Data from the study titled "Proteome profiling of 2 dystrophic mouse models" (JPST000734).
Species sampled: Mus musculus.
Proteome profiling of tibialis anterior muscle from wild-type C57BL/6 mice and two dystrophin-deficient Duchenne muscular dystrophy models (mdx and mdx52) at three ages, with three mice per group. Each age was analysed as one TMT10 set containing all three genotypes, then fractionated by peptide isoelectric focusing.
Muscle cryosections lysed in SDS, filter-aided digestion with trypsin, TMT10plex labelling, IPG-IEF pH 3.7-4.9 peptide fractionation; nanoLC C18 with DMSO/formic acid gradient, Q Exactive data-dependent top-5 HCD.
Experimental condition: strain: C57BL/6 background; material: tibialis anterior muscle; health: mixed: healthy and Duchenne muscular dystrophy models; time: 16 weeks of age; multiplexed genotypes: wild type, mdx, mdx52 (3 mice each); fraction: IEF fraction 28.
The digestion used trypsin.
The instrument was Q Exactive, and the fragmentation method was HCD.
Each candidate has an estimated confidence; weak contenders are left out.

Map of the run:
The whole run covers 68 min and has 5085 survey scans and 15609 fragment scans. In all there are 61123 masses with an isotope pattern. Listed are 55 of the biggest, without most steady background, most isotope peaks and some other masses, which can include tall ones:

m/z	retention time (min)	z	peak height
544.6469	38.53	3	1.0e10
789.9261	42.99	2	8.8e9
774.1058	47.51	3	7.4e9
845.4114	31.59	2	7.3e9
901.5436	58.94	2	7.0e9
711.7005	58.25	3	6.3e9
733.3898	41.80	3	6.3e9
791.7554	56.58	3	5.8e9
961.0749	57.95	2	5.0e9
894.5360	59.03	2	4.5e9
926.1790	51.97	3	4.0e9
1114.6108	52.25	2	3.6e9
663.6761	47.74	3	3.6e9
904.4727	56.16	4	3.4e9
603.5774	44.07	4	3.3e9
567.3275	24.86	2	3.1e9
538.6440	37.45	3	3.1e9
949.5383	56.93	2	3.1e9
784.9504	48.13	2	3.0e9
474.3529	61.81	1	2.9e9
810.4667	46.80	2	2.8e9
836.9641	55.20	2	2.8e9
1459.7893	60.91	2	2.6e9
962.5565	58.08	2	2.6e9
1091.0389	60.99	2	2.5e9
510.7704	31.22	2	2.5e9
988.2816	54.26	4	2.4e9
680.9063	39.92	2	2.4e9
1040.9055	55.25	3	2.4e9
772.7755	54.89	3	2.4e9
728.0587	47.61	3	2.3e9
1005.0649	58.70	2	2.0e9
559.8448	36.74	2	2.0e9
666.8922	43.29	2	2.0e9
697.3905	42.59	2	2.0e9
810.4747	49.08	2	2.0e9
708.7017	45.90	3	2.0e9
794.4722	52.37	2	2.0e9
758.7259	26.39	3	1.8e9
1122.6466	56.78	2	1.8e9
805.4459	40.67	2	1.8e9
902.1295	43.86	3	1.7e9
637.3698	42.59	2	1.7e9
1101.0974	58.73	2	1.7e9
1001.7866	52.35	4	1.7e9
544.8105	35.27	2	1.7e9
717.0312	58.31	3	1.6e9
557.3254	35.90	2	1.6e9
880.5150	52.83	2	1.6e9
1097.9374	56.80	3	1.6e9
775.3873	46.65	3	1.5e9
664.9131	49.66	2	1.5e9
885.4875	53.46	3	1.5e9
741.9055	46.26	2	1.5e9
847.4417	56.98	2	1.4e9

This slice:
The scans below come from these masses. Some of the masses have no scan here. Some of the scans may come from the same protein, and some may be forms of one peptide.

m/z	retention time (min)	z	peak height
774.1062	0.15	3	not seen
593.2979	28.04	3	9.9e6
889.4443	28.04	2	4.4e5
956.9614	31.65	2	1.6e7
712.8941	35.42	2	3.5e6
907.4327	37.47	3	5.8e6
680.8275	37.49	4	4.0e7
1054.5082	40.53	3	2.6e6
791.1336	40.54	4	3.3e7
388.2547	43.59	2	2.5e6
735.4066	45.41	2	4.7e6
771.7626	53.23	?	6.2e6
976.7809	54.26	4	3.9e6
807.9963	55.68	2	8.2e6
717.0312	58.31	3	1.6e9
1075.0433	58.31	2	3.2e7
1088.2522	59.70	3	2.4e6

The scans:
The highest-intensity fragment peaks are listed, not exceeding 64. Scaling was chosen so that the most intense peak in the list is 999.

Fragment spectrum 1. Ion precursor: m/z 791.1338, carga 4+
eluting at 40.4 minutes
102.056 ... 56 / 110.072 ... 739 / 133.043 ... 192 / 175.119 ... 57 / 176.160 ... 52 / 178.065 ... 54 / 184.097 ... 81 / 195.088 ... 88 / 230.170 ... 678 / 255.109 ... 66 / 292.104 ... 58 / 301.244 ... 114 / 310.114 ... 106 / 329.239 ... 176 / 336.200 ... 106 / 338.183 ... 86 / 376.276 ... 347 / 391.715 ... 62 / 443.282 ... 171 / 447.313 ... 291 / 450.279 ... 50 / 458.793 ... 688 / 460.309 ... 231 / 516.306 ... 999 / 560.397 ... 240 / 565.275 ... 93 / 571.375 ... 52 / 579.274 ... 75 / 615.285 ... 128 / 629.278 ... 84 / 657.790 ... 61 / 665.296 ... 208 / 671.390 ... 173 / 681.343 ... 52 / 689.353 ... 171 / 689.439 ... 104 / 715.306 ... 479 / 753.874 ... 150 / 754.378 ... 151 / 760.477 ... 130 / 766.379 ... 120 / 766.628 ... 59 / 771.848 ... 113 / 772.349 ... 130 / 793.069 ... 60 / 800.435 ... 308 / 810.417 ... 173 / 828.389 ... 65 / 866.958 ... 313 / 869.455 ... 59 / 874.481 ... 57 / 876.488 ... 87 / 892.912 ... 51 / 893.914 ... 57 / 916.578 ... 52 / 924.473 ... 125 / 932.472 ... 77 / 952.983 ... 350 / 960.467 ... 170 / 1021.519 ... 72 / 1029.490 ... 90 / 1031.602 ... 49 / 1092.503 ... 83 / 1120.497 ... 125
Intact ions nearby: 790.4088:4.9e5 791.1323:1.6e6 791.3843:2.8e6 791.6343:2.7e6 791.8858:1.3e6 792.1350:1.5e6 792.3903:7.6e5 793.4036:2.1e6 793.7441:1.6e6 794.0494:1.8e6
What it could be: {"(tmt)-VNK(succ)EC(cam)C(cam)HGDLLEC(cam)ADDRAELAK(tmt)": "90%"}
From: Albumin (Alb, P07724)
Assignments: {"102.056": "imm(E)", "110.072": "imm(H)", "133.043": "imm(C(cam))", "195.088": "int. HG", "230.170": "cleaved tag", "301.244": "a1", "310.114": "int. HGD", "329.239": "b1", "336.200": "b3^2", "376.276": "y1", "391.715": "b4-H2O^2", "443.282": "b2", "447.313": "y2", "450.279": "y6-NH3^2", "458.793": "y6^2", "516.306": "y7^2", "560.397": "y3", "629.278": "b7^2", "657.790": "b8^2", "671.390": "b3", "681.343": "y16^3", "689.353": "y10^2", "689.439": "y4", "715.306": "b9^2", "753.874": "y11^2", "754.378": "y11^2 iso1", "760.477": "y5", "771.848": "b10^2", "772.349": "b10^2 iso1", "800.435": "b4", "810.417": "y12^2", "828.389": "b11^2", "866.958": "y13^2", "892.912": "b12^2", "916.578": "y6", "924.473": "y14^2", "932.472": "a5", "952.983": "y15^2", "960.467": "b5", "1021.519": "y16^2", "1031.602": "y7", "1092.503": "a6", "1120.497": "b6"}

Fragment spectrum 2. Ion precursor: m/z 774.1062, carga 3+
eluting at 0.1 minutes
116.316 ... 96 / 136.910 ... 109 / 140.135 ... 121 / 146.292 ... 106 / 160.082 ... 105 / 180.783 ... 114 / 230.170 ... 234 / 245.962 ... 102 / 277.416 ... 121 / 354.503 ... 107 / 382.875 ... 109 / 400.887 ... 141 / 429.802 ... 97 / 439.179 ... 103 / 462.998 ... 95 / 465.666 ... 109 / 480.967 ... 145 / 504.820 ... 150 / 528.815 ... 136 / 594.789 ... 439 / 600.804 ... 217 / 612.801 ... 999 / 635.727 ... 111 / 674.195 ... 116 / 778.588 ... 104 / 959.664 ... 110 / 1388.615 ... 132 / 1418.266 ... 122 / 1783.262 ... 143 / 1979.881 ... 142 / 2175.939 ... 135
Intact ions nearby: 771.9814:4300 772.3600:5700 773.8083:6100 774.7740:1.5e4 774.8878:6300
What it could be: none found

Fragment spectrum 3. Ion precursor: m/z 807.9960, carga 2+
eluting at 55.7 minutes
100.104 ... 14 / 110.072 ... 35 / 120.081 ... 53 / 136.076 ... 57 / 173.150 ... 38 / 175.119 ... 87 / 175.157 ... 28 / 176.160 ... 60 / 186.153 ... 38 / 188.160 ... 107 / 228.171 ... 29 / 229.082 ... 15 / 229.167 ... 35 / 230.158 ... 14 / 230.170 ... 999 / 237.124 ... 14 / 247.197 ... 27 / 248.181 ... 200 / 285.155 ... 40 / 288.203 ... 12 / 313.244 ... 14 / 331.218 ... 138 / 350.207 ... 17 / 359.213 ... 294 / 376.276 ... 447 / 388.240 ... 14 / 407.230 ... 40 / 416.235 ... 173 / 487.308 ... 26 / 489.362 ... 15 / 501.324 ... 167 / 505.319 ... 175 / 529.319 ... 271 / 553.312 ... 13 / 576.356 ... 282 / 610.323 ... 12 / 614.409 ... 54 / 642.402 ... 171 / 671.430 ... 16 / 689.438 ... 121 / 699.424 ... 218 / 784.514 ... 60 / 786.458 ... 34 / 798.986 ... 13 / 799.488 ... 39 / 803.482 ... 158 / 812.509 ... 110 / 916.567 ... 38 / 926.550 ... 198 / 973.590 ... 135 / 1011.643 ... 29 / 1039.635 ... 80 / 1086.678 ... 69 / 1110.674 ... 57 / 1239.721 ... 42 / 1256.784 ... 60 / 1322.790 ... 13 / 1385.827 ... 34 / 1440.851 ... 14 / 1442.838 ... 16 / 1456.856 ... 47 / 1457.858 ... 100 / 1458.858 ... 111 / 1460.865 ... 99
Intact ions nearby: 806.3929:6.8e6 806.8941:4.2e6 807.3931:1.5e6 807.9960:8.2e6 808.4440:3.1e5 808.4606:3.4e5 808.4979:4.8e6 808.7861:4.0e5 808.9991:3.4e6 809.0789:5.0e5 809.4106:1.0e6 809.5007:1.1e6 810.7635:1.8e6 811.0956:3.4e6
What it could be: {"(tmt)-Q(deam)GLLGINIAEK(tmt)": "99%"}
From: Long-chain specific acyl-CoA dehydrogenase, mitochondrial (Acadl, P51174)
Assignments: {"230.170": "cleaved tag", "285.155": "int. GIN", "331.218": "a1", "359.213": "b1", "376.276": "y1", "388.240": "a2", "416.235": "b2", "487.308": "y2-H2O", "501.324": "a3", "505.319": "y2", "529.319": "b3", "576.356": "y3", "614.409": "a4", "642.402": "b4", "671.430": "y4-H2O", "689.438": "y4", "699.424": "b5", "784.514": "a6", "786.458": "y5-NH3", "798.986": "parent-H2O^2", "799.488": "parent-NH3^2", "803.482": "y5", "812.509": "b6", "916.567": "y6", "926.550": "b7", "973.590": "y7", "1011.643": "a8", "1039.635": "b8", "1086.678": "y8", "1110.674": "b9", "1239.721": "b10", "1256.784": "y10"}

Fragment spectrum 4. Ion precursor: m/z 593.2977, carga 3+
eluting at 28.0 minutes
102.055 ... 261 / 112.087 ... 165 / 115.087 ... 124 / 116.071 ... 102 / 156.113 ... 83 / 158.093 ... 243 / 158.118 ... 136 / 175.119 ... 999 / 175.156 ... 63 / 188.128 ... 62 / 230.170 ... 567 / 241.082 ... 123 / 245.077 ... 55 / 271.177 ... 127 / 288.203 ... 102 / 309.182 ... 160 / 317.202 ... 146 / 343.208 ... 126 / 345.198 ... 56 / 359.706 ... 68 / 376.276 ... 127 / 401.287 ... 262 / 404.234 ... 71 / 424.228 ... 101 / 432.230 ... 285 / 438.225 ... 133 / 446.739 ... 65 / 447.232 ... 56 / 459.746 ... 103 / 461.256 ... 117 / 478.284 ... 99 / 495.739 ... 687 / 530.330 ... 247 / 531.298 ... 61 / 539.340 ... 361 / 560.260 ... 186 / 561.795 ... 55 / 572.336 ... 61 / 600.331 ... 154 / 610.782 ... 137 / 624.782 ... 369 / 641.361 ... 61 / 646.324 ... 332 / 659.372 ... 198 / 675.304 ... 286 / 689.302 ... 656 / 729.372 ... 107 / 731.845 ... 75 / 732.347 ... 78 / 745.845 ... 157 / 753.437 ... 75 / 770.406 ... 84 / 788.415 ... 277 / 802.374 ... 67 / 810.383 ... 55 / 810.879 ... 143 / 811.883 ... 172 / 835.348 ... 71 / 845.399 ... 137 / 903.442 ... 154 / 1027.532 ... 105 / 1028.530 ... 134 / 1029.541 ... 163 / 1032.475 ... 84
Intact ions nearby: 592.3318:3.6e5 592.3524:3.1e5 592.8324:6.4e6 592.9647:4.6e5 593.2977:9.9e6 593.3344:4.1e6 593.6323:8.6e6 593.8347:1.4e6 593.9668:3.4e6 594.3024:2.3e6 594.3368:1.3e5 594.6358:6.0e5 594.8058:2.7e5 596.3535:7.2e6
What it could be: {"(tmt)-SSGREEDEEELLR": "99%"}
From: Actin-binding LIM protein 1 (Ablim1, Q8K4G5)
Assignments: {"102.055": "imm(E)", "112.087": "imm(R-NH3)", "158.093": "y1-NH3", "175.119": "y1", "230.170": "cleaved tag", "245.077": "int. ED", "271.177": "y2-NH3", "288.203": "y2", "309.182": "b4^2", "317.202": "b1", "401.287": "y3", "404.234": "b2", "438.225": "b6^2", "461.256": "b3", "495.739": "b7^2", "530.330": "y4", "560.260": "b8^2", "600.331": "b4-NH3", "624.782": "b9^2", "641.361": "y5-H2O", "659.372": "y5", "689.302": "b10^2", "729.372": "b5-NH3", "745.845": "b11^2", "770.406": "y6-H2O", "788.415": "y6", "903.442": "y7"}

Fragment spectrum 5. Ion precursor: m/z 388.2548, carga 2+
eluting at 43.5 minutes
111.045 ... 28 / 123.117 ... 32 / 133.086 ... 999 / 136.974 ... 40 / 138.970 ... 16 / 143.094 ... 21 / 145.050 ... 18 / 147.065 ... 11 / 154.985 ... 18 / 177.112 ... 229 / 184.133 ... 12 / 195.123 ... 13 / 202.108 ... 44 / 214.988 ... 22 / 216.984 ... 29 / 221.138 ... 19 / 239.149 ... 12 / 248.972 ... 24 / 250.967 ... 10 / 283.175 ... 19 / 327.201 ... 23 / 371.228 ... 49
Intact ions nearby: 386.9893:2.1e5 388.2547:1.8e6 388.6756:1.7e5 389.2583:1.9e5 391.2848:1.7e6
What it could be: no peptide assigned

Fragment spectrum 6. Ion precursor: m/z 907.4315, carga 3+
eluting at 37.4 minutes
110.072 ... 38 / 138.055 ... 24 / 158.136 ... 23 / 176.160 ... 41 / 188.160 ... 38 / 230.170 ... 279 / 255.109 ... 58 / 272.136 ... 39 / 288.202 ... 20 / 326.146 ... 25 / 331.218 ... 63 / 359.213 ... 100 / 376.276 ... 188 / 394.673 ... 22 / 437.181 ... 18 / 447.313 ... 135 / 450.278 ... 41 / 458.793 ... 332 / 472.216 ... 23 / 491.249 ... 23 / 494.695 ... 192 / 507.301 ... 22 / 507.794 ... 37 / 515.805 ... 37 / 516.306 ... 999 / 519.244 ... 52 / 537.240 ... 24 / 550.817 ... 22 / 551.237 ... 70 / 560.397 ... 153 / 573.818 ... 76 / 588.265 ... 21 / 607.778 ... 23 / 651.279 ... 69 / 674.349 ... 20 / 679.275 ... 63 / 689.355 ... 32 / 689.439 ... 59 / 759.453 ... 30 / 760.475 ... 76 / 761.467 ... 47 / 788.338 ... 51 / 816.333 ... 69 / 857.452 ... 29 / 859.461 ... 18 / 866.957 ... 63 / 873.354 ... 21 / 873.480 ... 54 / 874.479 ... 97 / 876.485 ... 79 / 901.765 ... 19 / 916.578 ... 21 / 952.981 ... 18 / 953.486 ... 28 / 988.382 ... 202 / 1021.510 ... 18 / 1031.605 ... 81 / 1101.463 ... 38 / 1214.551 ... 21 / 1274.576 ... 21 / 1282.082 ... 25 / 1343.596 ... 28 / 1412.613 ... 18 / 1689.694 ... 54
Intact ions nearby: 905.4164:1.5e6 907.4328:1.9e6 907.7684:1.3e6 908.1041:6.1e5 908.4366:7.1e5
Against scan 1, the neutral mass is about 441.23 Da lighter. Shared peaks include that scan's y6, y6^2, y7, y7^2, y10^2, y13^2, y15^2 and y16^2. Shifted by that mass, divided by the ion's charge: that scan's b5 to 519.244 (b2 here), b6 to 679.275 (b3 here), b8^2 to 437.181 (b5^2 here), b9^2 to 494.695 (b6^2 here), b10^2 to 551.237 (b7^2 here).
What it could be: {"(tmt)-EC(cam)C(cam)HGDLLEC(cam)ADDRAELAK(tmt)": "99%"}
From: Albumin (Alb, P07724)
Assignments: {"110.072": "imm(H)", "230.170": "cleaved tag", "272.136": "int. DR", "331.218": "a1", "359.213": "b1", "376.276": "y1", "437.181": "b5^2", "447.313": "y2", "450.278": "y6-NH3^2", "458.793": "y6^2", "472.216": "int. DRAE", "491.249": "a2", "494.695": "b6^2", "507.301": "y7-H2O^2", "507.794": "y7-NH3^2", "516.306": "y7^2", "519.244": "b2", "551.237": "b7^2", "560.397": "y3", "573.818": "y8^2", "607.778": "b8^2", "651.279": "a3", "679.275": "b3", "689.355": "y10^2", "689.439": "y4", "760.475": "y5", "788.338": "a4", "816.333": "b4", "866.957": "y13^2", "873.354": "b5", "901.765": "parent-NH3^3", "916.578": "y6", "952.981": "y15^2", "953.486": "y15^2 iso1", "988.382": "b6", "1021.510": "y16^2", "1031.605": "y7", "1101.463": "b7", "1214.551": "b8", "1343.596": "b9", "1689.694": "b12"}

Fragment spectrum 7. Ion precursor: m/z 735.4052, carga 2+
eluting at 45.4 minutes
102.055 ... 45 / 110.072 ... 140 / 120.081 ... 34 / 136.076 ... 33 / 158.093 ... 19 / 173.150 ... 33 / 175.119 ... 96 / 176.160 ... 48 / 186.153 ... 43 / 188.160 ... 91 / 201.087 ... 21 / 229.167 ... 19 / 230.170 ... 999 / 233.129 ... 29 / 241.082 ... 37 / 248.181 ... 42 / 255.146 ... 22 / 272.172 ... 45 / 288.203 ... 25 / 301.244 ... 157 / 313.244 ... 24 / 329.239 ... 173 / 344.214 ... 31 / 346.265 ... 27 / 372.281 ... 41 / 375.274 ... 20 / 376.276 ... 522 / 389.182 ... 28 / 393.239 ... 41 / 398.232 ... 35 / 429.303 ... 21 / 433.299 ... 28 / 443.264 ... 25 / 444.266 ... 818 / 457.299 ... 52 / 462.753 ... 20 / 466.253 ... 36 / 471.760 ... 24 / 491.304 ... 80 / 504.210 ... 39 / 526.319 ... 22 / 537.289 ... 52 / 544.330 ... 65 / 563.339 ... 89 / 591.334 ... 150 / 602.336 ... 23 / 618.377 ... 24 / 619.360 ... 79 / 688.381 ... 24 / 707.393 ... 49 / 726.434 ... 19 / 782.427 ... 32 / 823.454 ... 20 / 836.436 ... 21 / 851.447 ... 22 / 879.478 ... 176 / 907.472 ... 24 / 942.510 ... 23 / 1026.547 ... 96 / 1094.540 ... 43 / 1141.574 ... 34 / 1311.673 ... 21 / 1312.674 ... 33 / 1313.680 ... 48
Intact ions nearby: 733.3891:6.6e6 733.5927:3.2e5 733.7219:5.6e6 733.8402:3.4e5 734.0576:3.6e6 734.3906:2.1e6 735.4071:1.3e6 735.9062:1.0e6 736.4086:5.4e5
What it could be: {"(tmt)-VDFPYQDK(tmt)": "99%"}
From: Putative glutathione-specific gamma-glutamylcyclotransferase 2 (Chac2, Q9CQG1)
Assignments: {"120.081": "imm(F)", "136.076": "imm(Y)", "230.170": "cleaved tag", "301.244": "a1", "329.239": "b1", "376.276": "y1", "389.182": "int. PYQ", "444.266": "b2", "491.304": "y2", "504.210": "int. PYQD", "563.339": "a3", "591.334": "b3", "602.336": "y3-NH3", "619.360": "y3", "688.381": "b4", "782.427": "y4", "823.454": "a5", "851.447": "b5", "879.478": "y5", "1026.547": "y6", "1094.540": "b7", "1141.574": "y7"}

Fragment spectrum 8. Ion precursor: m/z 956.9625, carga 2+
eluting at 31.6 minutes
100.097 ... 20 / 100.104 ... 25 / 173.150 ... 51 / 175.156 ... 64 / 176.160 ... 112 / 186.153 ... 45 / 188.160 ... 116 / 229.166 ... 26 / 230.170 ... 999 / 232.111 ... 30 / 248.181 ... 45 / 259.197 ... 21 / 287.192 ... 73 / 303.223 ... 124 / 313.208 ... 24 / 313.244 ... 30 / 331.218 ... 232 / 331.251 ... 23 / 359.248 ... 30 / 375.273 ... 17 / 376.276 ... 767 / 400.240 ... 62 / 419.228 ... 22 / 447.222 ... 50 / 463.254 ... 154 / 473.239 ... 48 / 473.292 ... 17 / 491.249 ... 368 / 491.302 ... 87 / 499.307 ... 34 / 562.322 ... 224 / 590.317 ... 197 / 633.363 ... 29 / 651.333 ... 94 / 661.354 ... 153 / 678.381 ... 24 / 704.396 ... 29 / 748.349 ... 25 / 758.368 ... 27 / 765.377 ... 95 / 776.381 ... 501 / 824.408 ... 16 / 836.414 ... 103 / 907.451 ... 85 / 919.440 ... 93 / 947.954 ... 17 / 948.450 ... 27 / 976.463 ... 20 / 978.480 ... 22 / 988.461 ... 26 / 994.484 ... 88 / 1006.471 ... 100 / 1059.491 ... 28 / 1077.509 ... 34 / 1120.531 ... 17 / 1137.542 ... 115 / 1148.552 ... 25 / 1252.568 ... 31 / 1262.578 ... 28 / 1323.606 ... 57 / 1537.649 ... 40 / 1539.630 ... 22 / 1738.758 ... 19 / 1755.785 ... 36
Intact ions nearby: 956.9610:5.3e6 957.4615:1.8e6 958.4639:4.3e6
What it could be: {"(tmt)-TC(cam)VADE(me)SAANC(cam)DK(tmt)": "90%"}
From: Albumin (Alb, P07724)
Assignments: {"230.170": "cleaved tag", "303.223": "a1", "331.218": "b1", "359.248": "y1-NH3", "376.276": "y1", "463.254": "a2", "473.239": "b2-H2O", "473.292": "y2-H2O", "491.249": "b2", "491.302": "y2", "562.322": "a3", "590.317": "b3", "633.363": "a4", "651.333": "y3", "661.354": "b4", "748.349": "y4-NH3", "758.368": "b5-H2O", "765.377": "y4", "776.381": "b5", "836.414": "y5", "907.451": "y6", "919.440": "b6", "947.954": "parent-H2O^2", "948.450": "parent-NH3^2", "976.463": "y7-H2O", "978.480": "a7", "988.461": "b7-H2O", "994.484": "y7", "1006.471": "b7", "1059.491": "b8-H2O", "1077.509": "b8", "1137.542": "y8", "1148.552": "b9", "1252.568": "y9", "1262.578": "b10", "1323.606": "y10", "1537.649": "b12"}

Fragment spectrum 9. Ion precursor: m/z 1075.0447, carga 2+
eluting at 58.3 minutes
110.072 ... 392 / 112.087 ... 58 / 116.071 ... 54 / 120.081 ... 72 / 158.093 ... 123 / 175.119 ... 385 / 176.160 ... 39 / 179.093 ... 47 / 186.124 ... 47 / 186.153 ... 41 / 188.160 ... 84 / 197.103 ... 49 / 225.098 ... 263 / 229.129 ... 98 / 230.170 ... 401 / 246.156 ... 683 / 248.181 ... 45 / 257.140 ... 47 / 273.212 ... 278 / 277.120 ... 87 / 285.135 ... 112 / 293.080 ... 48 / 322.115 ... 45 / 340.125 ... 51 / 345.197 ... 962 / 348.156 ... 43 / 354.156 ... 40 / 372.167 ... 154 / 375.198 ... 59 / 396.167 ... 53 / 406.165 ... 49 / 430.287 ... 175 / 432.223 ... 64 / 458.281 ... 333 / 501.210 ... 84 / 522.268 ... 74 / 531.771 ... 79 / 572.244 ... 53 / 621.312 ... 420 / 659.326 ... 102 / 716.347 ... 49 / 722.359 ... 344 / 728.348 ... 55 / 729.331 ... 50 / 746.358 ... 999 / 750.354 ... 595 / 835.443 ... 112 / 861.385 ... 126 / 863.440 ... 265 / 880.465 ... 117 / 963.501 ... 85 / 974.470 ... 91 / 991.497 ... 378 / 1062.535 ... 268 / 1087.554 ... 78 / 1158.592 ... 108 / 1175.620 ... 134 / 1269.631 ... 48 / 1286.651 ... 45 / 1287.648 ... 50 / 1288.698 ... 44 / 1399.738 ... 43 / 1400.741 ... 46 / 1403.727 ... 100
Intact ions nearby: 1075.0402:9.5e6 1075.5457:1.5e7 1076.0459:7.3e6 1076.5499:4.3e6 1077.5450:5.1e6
What it could be: {"(tmt)-DLM(diox)ELQALIDSHFEAR": "90%"}
From: Troponin T, fast skeletal muscle (Tnnt3, Q9QZ47)
Assignments: {"110.072": "imm(H)", "112.087": "imm(R-NH3)", "120.081": "imm(F)", "158.093": "y1-NH3", "175.119": "y1", "197.103": "int. SH-CO", "225.098": "int. SH", "229.129": "y2-NH3", "230.170": "cleaved tag", "246.156": "y2", "257.140": "int. HF-CO", "277.120": "int. LM(diox)", "285.135": "int. HF", "293.080": "int. M(diox)E", "322.115": "int. DSH-H2O", "340.125": "int. DSH", "345.197": "b1", "348.156": "int. FEA", "354.156": "int. SHF-H2O", "372.167": "int. SHF", "375.198": "y3", "406.165": "int. LM(diox)E", "430.287": "a2", "458.281": "b2", "501.210": "int. SHFE", "522.268": "y4", "621.312": "b3", "659.326": "y5", "722.359": "a4", "728.348": "y6-H2O", "729.331": "y6-NH3", "746.358": "y6", "750.354": "b4", "835.443": "a5", "861.385": "y7", "863.440": "b5", "963.501": "a6", "974.470": "y8", "991.497": "b6", "1062.535": "b7", "1087.554": "y9", "1158.592": "y10", "1175.620": "b8", "1269.631": "y11-NH3", "1286.651": "y11", "1287.648": "y11 iso1", "1288.698": "b9", "1399.738": "y12", "1400.741": "y12 iso1", "1403.727": "b10"}

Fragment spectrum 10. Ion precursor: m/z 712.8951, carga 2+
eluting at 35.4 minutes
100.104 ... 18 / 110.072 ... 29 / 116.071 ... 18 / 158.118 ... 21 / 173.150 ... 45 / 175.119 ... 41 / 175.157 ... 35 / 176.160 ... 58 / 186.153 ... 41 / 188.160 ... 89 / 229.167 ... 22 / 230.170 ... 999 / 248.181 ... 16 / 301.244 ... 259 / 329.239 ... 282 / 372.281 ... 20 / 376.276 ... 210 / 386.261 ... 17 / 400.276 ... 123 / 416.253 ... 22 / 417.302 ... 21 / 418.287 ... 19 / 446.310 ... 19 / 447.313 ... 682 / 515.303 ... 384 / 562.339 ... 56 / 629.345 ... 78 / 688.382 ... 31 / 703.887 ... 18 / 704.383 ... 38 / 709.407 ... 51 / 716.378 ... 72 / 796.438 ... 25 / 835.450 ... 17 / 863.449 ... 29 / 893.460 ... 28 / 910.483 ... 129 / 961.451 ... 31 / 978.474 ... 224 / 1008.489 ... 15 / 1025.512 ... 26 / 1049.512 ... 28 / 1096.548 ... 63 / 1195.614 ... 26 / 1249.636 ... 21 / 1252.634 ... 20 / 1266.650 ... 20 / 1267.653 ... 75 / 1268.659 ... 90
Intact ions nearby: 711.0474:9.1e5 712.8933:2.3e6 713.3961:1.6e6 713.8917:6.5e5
What it could be: {"(tmt)-VADNSFDAK(tmt)": "99%"}
From: Nucleolar and coiled-body phosphoprotein 1 (Nolc1, E9Q5C9)
Assignments: {"230.170": "cleaved tag", "301.244": "a1", "329.239": "b1", "372.281": "a2", "376.276": "y1", "400.276": "b2", "447.313": "y2", "515.303": "b3", "562.339": "y3", "629.345": "b4", "688.382": "a5", "703.887": "parent-H2O^2", "704.383": "parent-NH3^2", "709.407": "y4", "716.378": "b5", "796.438": "y5", "835.450": "a6", "863.449": "b6", "893.460": "y6-NH3", "910.483": "y6", "961.451": "b7-NH3", "978.474": "b7", "1008.489": "y7-NH3", "1025.512": "y7", "1049.512": "b8", "1096.548": "y8"}

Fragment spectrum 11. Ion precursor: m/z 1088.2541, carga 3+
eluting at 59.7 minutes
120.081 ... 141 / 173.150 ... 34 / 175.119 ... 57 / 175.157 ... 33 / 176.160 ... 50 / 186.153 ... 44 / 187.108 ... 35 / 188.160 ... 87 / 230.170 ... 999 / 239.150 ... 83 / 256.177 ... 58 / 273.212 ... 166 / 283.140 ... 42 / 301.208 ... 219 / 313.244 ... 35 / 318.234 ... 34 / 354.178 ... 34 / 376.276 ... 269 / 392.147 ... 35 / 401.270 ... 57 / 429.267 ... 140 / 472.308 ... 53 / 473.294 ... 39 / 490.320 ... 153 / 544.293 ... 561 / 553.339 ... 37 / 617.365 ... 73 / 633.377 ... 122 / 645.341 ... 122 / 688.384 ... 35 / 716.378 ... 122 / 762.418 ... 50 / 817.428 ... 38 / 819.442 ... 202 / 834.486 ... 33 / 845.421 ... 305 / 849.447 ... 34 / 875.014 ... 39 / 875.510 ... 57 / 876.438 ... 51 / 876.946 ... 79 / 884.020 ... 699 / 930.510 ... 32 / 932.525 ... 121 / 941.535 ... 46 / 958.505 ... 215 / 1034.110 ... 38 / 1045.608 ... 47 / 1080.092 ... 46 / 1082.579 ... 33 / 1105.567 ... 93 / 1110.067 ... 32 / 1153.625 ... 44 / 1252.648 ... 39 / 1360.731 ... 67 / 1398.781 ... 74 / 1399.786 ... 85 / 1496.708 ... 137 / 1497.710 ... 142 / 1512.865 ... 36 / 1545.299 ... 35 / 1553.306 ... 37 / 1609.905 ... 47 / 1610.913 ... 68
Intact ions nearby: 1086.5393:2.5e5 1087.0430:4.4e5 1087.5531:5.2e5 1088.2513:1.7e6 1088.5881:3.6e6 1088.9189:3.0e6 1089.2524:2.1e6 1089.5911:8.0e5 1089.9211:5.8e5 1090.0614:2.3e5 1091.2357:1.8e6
What it could be: {"(tmt)-AQDTAELFFEDVRLPANALLGEE(me)NK(tmt)": "90%"}
From: Long-chain specific acyl-CoA dehydrogenase, mitochondrial (Acadl, P51174)
Assignments: {"120.081": "imm(F)", "230.170": "cleaved tag", "256.177": "int. VR", "273.212": "a1", "283.140": "int. PAN", "301.208": "b1", "354.178": "int. PANA", "376.276": "y1", "392.147": "int. FED", "401.270": "a2", "429.267": "b2", "472.308": "y2-H2O", "473.294": "y2-NH3", "490.320": "y2", "544.293": "b3", "633.377": "y3", "645.341": "b4", "688.384": "a5", "716.378": "b5", "762.418": "y4", "817.428": "a6", "819.442": "y5", "834.486": "y13^2", "845.421": "b6", "875.014": "y14-H2O^2", "875.510": "y14-NH3^2", "876.438": "b13^2", "876.946": "b13^2 iso1", "884.020": "y14^2", "930.510": "a7", "932.525": "y6", "941.535": "y15^2", "958.505": "b7", "1045.608": "y7", "1082.579": "parent-NH3^3", "1105.567": "b8", "1252.648": "b9", "1398.781": "y11", "1399.786": "y11 iso1", "1496.708": "b11", "1497.710": "b11 iso1"}

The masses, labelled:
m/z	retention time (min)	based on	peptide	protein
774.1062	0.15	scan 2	not assigned	-
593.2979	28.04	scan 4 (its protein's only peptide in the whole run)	(tmt)-SSGREEDEEELLR	Ablim1 (rests on one peptide)
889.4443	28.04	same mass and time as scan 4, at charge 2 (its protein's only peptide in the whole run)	(tmt)-SSGREEDEEELLR	Ablim1 (rests on one peptide)
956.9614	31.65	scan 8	(tmt)-TC(cam)VADE(me)SAANC(cam)DK(tmt)	Alb
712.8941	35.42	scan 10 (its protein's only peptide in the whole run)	(tmt)-VADNSFDAK(tmt)	Nolc1 (rests on one peptide)
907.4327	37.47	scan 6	(tmt)-EC(cam)C(cam)HGDLLEC(cam)ADDRAELAK(tmt)	Alb
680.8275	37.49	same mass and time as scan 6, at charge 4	(tmt)-EC(cam)C(cam)HGDLLEC(cam)ADDRAELAK(tmt)	Alb
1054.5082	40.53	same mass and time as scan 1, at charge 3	(tmt)-VNK(succ)EC(cam)C(cam)HGDLLEC(cam)ADDRAELAK(tmt)	Alb
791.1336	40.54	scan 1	(tmt)-VNK(succ)EC(cam)C(cam)HGDLLEC(cam)ADDRAELAK(tmt)	Alb
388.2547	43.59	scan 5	not assigned	-
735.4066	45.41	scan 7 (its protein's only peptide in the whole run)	(tmt)-VDFPYQDK(tmt)	Chac2 (rests on one peptide)
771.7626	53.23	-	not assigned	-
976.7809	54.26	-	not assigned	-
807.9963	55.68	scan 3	(tmt)-Q(deam)GLLGINIAEK(tmt)	Acadl
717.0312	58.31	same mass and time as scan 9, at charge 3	(tmt)-DLM(diox)ELQALIDSHFEAR	Tnnt3
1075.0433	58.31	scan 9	(tmt)-DLM(diox)ELQALIDSHFEAR	Tnnt3
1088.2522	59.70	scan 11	(tmt)-AQDTAELFFEDVRLPANALLGEE(me)NK(tmt)	Acadl

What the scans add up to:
- Scans 1, 6 and 8: 3 peptides of Albumin (Alb, P07724). These scans cover residues 76-88 and 265-286 of its 608 residues.
- Scans 3 and 11: 2 peptides of Long-chain specific acyl-CoA dehydrogenase, mitochondrial (Acadl, P51174). These scans cover residues 96-106 and 255-279 of its 430 residues.